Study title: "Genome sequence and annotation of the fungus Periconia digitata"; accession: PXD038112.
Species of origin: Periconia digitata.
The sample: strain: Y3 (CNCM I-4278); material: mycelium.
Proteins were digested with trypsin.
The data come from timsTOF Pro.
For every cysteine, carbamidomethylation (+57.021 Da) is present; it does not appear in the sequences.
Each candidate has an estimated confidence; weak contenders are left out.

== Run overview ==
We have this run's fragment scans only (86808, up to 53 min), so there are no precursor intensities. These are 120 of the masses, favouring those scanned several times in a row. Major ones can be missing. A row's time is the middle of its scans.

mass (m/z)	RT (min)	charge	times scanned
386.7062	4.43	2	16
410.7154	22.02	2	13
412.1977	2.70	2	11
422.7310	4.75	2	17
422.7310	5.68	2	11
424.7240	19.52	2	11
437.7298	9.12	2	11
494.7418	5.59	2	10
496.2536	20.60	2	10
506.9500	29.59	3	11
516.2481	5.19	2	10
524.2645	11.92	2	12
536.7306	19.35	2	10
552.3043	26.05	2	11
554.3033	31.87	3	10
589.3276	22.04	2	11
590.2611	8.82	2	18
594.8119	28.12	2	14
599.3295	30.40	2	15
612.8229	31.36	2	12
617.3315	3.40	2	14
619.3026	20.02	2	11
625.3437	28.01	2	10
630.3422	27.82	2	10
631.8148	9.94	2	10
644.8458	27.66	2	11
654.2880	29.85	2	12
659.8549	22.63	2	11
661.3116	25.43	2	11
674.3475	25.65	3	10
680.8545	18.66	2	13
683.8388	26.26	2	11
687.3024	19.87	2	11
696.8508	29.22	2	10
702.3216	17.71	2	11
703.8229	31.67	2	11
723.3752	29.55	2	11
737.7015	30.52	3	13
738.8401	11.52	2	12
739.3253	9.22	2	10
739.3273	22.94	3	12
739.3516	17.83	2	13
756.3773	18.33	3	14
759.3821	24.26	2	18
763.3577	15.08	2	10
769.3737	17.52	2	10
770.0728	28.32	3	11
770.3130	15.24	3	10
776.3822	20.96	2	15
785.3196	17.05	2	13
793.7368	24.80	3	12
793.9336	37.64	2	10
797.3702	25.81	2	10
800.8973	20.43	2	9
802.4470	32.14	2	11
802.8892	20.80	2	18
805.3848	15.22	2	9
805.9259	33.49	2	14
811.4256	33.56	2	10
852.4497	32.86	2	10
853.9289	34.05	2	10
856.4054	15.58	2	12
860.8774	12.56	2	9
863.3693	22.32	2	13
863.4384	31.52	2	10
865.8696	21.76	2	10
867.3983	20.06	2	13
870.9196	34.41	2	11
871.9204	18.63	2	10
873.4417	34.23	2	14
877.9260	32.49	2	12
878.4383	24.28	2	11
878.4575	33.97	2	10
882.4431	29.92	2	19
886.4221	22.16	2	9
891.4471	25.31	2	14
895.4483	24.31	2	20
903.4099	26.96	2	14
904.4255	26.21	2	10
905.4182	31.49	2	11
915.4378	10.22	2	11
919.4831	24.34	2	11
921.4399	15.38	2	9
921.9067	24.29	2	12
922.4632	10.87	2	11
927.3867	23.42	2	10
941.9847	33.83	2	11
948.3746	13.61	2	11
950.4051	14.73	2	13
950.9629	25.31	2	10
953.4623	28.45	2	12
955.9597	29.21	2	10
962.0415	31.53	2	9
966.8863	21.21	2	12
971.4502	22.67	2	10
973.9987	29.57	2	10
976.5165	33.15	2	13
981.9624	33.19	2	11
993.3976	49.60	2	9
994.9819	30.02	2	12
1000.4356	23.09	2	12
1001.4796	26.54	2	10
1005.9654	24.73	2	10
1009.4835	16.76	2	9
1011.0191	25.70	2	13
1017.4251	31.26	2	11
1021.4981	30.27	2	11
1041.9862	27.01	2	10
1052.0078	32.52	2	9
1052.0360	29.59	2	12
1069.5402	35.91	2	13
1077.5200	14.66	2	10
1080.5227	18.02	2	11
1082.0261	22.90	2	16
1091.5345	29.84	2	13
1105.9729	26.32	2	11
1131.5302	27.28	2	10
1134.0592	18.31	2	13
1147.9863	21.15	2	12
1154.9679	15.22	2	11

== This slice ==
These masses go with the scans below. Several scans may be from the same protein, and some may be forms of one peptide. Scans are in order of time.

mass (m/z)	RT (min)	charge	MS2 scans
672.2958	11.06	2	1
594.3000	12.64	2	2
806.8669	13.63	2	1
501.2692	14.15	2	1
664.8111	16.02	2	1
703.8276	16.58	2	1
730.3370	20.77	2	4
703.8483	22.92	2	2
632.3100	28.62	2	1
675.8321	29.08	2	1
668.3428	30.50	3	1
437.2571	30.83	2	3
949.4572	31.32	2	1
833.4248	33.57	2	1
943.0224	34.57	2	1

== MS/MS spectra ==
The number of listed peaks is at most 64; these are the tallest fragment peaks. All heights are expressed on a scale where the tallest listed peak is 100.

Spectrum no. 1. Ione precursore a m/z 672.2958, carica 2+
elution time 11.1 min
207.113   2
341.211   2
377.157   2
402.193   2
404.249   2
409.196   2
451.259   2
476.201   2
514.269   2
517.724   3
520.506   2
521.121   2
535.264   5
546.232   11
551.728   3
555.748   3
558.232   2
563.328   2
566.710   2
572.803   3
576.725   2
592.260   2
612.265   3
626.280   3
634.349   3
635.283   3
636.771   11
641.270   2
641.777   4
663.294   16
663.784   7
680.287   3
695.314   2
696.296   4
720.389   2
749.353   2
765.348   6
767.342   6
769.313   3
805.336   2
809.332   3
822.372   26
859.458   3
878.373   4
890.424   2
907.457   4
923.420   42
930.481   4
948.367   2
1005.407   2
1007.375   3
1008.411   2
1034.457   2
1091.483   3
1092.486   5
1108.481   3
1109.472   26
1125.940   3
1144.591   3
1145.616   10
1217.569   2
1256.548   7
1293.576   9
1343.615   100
Best match: AYGETGTEMQTR (99%)
Fragment annotation: 207.11: a2, 517.72: y9-H2O++, 535.26: y4, 546.23: y10-H2O++, 636.77: y11++, 663.29: precursor-H2O++, 663.78: precursor-NH3++, 680.29: b7, 765.35: y6, 805.34: y7-NH3, 809.33: b8, 822.37: y7, 923.42: y8, 1034.46: y9-H2O, 1091.48: y10-H2O, 1109.47: y10

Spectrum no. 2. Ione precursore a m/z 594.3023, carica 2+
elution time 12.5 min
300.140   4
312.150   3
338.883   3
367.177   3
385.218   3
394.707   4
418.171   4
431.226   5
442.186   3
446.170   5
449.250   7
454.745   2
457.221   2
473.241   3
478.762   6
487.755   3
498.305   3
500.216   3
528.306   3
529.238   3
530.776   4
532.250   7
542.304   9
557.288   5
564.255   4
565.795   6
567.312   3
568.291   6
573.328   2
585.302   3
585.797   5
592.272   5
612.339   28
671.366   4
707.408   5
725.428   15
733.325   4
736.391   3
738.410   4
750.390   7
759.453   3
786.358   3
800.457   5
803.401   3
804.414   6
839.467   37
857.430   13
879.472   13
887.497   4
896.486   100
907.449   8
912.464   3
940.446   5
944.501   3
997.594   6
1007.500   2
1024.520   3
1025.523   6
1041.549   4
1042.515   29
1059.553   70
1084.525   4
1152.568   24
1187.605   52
Best match: GAYGNLNLHTK (99%)
Fragment annotation: 385.22: y3, 446.17: b5-NH3, 498.31: y4, 557.29: y10-NH3++, 565.80: y10++, 585.30: precursor-H2O++, 585.80: precursor-NH3++, 612.34: y5, 707.41: y6-H2O, 725.43: y6, 786.36: b8-NH3, 803.40: b8, 839.47: y7, 879.47: y8-NH3, 896.49: y8, 912.46: a9, 940.45: b9, 1041.55: y9-H2O, 1042.52: y9-NH3, 1059.55: y9, 1187.61: precursor

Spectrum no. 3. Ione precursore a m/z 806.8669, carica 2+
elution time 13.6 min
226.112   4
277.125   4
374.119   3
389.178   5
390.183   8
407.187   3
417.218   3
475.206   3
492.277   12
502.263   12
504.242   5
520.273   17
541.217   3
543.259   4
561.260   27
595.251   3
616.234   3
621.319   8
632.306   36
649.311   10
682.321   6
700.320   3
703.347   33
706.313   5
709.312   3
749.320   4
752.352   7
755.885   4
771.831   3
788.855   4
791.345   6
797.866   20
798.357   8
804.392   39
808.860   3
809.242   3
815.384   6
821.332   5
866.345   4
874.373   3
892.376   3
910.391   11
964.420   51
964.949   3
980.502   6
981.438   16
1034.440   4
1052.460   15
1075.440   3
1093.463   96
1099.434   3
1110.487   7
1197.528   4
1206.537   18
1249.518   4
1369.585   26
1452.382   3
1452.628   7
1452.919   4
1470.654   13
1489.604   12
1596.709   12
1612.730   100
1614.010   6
Best match: AATYIECTAAGSNQR (99%)
Fragment annotation: 389.18: b4-H2O, 407.19: b4, 417.22: y3, 492.28: a5, 502.26: b5-H2O, 520.27: b5, 543.26: y5-H2O, 621.32: a6, 632.31: y6, 649.31: b6, 703.35: y7, 797.87: precursor-H2O++, 798.36: precursor-NH3++, 804.39: y8, 892.38: b8-H2O, 910.39: b8, 964.42: y9, 981.44: b9, 1052.46: b10, 1075.44: y10-H2O, 1093.46: y10, 1206.54: y11, 1452.63: y13-H2O, 1470.65: y13, 1612.73: precursor

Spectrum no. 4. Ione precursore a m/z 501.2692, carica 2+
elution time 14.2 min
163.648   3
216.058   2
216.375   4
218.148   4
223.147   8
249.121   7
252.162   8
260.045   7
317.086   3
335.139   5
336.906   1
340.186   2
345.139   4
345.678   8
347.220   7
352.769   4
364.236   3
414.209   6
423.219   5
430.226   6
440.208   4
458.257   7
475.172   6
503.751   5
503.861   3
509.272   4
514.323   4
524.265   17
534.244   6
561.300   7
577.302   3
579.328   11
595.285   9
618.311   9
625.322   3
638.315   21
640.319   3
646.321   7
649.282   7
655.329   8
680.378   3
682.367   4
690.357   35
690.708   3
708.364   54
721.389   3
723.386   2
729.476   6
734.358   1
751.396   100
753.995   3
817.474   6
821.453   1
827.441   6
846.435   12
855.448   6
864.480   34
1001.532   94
Best match: HILNTEFK (99%)
Fragment annotation: 345.14: int(NTE), 345.68: b6-H2O++, 364.24: b3, 423.22: y3, 524.27: y4, 579.33: b5, 638.32: y5, 690.36: b6-H2O, 708.36: b6, 734.36: y6-NH3, 751.40: y6, 827.44: a7, 855.45: b7, 864.48: y7, 1001.53: precursor

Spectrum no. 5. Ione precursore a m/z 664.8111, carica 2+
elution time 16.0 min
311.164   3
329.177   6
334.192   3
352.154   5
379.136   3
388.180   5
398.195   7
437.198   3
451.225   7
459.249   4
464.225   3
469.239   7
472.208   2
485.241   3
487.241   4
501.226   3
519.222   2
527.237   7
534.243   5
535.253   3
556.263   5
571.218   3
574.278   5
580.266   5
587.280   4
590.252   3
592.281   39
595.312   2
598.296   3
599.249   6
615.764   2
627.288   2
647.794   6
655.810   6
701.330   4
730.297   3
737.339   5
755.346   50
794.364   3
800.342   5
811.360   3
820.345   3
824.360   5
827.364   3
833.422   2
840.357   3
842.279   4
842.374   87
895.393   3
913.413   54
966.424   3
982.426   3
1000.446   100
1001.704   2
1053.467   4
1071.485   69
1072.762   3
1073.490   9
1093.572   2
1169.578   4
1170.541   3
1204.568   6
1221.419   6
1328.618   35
Best match: ASVASASYGAMTGR (99%)
Fragment annotation: 311.16: b4-H2O, 329.18: b4, 398.20: b5-H2O, 459.25: a6, 464.23: y4, 469.24: b6-H2O, 487.24: b6, 527.24: y11-H2O++, 535.25: y5, 556.26: b7-H2O, 574.28: b7, 592.28: y6, 655.81: precursor-H2O++, 737.34: b8, 755.35: y7, 794.36: b9, 824.36: y8-H2O, 842.37: y8, 895.39: y9-H2O, 913.41: y9, 982.43: y10-H2O, 1000.45: y10, 1053.47: y11-H2O, 1071.49: y11, 1170.54: y12, 1328.62: precursor

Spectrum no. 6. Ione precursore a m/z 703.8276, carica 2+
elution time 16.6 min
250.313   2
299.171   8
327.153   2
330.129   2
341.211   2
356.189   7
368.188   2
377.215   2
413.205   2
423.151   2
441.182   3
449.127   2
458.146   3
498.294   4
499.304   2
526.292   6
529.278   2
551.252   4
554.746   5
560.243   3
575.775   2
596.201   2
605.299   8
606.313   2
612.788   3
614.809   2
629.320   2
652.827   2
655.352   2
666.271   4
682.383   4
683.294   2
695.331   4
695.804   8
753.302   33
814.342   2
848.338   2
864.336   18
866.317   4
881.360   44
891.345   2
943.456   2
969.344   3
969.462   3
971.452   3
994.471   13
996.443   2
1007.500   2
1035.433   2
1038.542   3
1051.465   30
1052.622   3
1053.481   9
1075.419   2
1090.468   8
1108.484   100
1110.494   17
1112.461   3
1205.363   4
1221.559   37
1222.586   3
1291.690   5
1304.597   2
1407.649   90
Best match: NAIGGIQSDDGTMK (99%)
Fragment annotation: 299.17: b3, 356.19: b4, 413.21: b5, 441.18: y8++, 526.29: b6, 551.25: y5, 554.75: y11++, 666.27: y6, 753.30: y7, 864.34: y8-NH3, 881.36: y8, 1051.47: y10, 1090.47: y11-H2O, 1108.48: y11, 1112.46: b12-NH3, 1221.56: y12

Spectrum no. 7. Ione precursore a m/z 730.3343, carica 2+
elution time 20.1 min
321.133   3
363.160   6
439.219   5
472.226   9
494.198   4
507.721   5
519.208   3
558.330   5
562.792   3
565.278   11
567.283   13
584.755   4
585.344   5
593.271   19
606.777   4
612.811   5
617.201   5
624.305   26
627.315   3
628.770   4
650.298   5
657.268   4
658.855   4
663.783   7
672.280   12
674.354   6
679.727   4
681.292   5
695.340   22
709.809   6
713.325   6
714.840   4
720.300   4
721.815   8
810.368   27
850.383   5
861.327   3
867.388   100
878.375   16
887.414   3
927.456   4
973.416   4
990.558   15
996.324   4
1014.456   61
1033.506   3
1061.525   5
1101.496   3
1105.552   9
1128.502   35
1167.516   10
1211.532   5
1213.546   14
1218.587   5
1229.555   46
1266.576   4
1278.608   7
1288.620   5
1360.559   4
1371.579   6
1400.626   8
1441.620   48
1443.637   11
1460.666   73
Best match: VMTNFGDAGQTYR (99%)
Fragment annotation: 565.28: a5, 567.28: y4, 593.27: b5, 624.31: y5, 650.30: b6, 672.28: y12-NH3++, 695.34: y6, 721.82: precursor-NH3++, 810.37: y7, 867.39: y8, 1014.46: y9, 1128.50: y10, 1211.53: y11-H2O, 1229.56: y11

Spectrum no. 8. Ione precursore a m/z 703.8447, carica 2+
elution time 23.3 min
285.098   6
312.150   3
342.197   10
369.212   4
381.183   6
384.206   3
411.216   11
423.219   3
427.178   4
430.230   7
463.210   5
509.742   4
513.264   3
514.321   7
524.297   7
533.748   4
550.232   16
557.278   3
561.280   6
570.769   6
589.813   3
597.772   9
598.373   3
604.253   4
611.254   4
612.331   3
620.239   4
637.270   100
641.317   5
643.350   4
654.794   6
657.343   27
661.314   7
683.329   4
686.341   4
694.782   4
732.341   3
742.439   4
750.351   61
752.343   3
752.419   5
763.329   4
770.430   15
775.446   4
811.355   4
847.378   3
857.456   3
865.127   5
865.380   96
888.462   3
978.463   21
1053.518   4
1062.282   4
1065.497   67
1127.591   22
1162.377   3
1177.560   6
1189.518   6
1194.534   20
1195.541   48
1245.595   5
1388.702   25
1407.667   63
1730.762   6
Best match: VIESLDISSQCR (99%)
Fragment annotation: 342.20: b3, 411.22: b4-H2O, 463.21: y3, 550.23: y4, 597.77: y10++, 620.24: y5-NH3, 637.27: y5, 657.34: b6, 732.34: y6-H2O, 750.35: y6, 752.42: b7-H2O, 770.43: b7, 847.38: y7-H2O, 857.46: b8, 865.38: y7, 978.46: y8, 1065.50: y9, 1194.53: y10

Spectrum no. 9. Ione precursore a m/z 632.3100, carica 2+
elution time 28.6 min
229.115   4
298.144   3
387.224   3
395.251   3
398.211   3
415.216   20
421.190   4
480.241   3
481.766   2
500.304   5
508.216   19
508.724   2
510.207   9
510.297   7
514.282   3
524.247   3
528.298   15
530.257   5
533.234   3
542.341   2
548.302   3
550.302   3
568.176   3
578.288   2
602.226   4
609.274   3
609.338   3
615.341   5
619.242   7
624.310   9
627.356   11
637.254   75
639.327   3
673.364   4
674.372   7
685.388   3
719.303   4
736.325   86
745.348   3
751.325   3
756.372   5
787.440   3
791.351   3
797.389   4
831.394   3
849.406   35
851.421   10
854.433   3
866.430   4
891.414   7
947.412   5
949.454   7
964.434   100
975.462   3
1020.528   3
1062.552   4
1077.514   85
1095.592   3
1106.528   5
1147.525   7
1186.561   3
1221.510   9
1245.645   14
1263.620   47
Best match: SVIDLVESCNK (99%)
Fragment annotation: 229.12: int(ID), 387.22: a4, 415.22: b4, 421.19: y3, 500.30: a5, 508.22: y4, 528.30: b5, 530.26: y9-H2O++, 619.24: y5-H2O, 637.25: y5, 719.30: y6-NH3, 736.33: y6, 831.39: y7-H2O, 849.41: y7, 947.41: y8-NH3, 964.43: y8, 1077.51: y9, 1263.62: precursor

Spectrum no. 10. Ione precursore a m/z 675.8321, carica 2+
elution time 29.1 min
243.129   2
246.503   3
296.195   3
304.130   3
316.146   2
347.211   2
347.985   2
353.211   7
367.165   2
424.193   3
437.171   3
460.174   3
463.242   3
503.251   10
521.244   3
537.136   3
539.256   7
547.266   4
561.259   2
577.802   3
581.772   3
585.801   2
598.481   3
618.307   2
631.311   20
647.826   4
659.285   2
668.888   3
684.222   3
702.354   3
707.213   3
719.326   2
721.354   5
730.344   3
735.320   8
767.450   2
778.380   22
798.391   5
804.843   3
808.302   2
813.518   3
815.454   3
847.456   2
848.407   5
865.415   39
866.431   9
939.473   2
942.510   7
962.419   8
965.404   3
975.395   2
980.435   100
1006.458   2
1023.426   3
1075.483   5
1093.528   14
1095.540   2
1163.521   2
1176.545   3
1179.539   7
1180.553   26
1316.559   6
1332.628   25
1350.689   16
Best match: GLSIDSFQNVDR (99%)
Fragment annotation: 316.15: int(SID), 353.21: b4-H2O, 503.25: y4, 547.27: y9++, 581.77: y10-H2O++, 631.31: y5, 702.35: b7-H2O, 778.38: y6, 848.41: b8, 865.42: y7, 962.42: y8-H2O, 980.44: y8, 1093.53: y9, 1163.52: y10-NH3, 1176.55: b11, 1180.55: y10

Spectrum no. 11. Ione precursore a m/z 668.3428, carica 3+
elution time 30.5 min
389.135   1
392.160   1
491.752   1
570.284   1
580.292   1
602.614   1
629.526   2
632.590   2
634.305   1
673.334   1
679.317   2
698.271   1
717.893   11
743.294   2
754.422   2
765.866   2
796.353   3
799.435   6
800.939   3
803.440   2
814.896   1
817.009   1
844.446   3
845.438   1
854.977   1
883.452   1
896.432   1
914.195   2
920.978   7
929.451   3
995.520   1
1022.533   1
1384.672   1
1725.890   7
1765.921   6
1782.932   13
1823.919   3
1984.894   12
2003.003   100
Best match: YGGQYNILIHPSDAVLDK (90%)
Fragment annotation: 389.14: b4-NH3, 580.29: b10++, 717.89: y13++, 796.35: b7, 799.44: y14++, 814.90: b15++, 844.45: y8, 883.45: y16-NH3++, 1022.53: b9, 1725.89: y15, 1765.92: y16-NH3, 1782.93: y16, 2003.00: precursor

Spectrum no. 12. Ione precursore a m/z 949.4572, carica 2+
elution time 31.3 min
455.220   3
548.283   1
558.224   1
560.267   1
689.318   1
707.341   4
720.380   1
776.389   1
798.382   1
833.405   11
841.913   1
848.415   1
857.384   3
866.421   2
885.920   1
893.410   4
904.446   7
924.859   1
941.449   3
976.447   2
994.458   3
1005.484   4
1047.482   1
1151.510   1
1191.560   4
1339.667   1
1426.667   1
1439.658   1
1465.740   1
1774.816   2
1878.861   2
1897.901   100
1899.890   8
Best match: GGTSGLSFWTAGGTASGEVR (90%)
Fragment annotation: 455.22: b6-H2O, 560.27: b7, 689.32: b8-H2O, 707.34: b8, 776.39: y8, 798.38: y16++, 833.41: y9, 841.91: y17++, 893.41: b9, 904.45: y10, 976.45: b10-H2O, 994.46: b10, 1005.48: y11, 1047.48: b11-H2O, 1191.56: y12, 1897.90: precursor

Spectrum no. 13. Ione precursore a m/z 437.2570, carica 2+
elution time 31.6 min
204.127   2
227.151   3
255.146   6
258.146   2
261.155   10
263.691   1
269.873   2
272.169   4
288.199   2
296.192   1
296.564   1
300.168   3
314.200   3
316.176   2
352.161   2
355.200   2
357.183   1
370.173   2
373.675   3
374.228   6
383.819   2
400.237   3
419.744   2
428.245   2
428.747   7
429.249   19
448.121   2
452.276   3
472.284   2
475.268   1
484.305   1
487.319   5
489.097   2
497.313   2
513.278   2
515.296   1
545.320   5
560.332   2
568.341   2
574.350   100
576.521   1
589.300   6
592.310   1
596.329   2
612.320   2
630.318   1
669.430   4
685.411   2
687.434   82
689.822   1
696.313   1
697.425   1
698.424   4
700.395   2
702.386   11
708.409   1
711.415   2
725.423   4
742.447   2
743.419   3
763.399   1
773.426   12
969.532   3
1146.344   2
Best match: WISLLGGK (60%)
Fragment annotation: 261.16: y3, 300.17: b2, 428.75: precursor-NH3++, 487.32: y5, 574.35: y6, 669.43: y7-H2O, 687.43: y7

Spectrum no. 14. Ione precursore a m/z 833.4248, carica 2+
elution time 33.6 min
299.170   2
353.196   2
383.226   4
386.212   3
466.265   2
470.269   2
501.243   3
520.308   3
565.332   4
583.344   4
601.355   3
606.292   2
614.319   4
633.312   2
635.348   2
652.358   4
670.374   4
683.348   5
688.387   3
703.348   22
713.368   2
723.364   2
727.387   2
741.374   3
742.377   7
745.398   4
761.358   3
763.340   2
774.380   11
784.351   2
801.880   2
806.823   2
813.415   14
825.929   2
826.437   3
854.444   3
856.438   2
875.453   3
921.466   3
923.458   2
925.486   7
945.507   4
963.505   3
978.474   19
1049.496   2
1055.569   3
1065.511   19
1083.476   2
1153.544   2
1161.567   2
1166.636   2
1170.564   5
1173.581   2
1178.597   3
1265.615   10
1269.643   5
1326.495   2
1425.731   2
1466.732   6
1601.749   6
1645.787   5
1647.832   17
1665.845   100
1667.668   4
Best match: LSTVSLSGFAPSNMVR (99%)
Fragment annotation: 383.23: b4-H2O, 470.27: b5-H2O, 583.34: b6-H2O, 601.36: b6, 606.29: y5, 633.31: y12++, 670.37: b7-H2O, 688.39: b7, 703.35: y6, 727.39: b8-H2O, 745.40: b8, 774.38: y7, 921.47: y8, 945.51: b10-H2O, 963.51: b10, 978.47: y9, 1065.51: y10, 1161.57: y11-NH3, 1178.60: y11, 1265.62: y12, 1665.85: precursor

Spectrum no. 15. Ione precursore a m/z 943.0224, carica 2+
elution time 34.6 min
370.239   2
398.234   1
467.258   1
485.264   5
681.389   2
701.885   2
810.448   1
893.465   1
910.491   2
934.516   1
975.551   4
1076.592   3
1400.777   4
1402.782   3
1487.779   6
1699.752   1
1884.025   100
Best match: IGNISPVQTPLYIDNIK (90%)
Fragment annotation: 398.23: b4, 467.26: b5-H2O, 485.26: b5, 681.39: b7, 893.47: b9-NH3, 910.49: b9, 934.52: precursor-NH3++, 975.55: y8, 1076.59: y9, 1400.78: y12, 1487.78: y13

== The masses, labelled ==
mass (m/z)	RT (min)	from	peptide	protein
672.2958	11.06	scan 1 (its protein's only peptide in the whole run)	AYGETGTEMQTR	Pal1 cell morphology (A0A9W4U594) (rests on one peptide)
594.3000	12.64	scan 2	GAYGNLNLHTK	Uncharacterized protein (A0A9W4XP91)
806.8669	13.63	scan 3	AATYIECTAAGSNQR	2-isopropylmalate synthase (A0A9W4XLU5)
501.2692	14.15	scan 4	HILNTEFK	Uncharacterized protein (A0A9W4XP91)
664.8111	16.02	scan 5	ASVASASYGAMTGR	Uncharacterized protein (A0A9W4XP91)
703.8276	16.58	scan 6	NAIGGIQSDDGTMK	Uncharacterized protein (A0A9W4XP91)
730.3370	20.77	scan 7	VMTNFGDAGQTYR	Uncharacterized protein (A0A9W4XP91)
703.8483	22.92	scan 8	VIESLDISSQCR	Uncharacterized protein (A0A9W4XP91)
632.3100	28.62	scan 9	SVIDLVESCNK	2-isopropylmalate synthase (A0A9W4XLU5)
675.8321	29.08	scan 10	GLSIDSFQNVDR	Uncharacterized protein (A0A9W4XP91)
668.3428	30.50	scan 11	YGGQYNILIHPSDAVLDK	Uncharacterized protein (A0A9W4XP91)
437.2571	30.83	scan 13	WISLLGGK (uncertain)	Uncharacterized protein (A0A9W4XP91), if the peptide is right
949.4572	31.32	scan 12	GGTSGLSFWTAGGTASGEVR	Uncharacterized protein (A0A9W4XP91)
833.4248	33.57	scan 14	LSTVSLSGFAPSNMVR	Uncharacterized protein (A0A9W4XP91)
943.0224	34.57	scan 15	IGNISPVQTPLYIDNIK	Uncharacterized protein (A0A9W4XP91)

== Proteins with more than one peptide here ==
- Scans 2, 4, 5, 6, 7, 8, 10, 11, 12, 14 and 15: 11 peptides of Uncharacterized protein (PDIGIT_LOCUS12442, A0A9W4XP91). These scans cover residues 87-98, 335-345, 437-456, 464-471, 567-584, 852-868, 884-895, 1189-1201, 1355-1370, 1407-1420 and 1488-1501 of its 1558 residues. Scan 13 may belong here too.
- Scans 3 and 9: 2 peptides of 2-isopropylmalate synthase (PDIGIT_LOCUS9830, A0A9W4XLU5). These scans cover residues 407-417 and 634-648 of its 747 residues.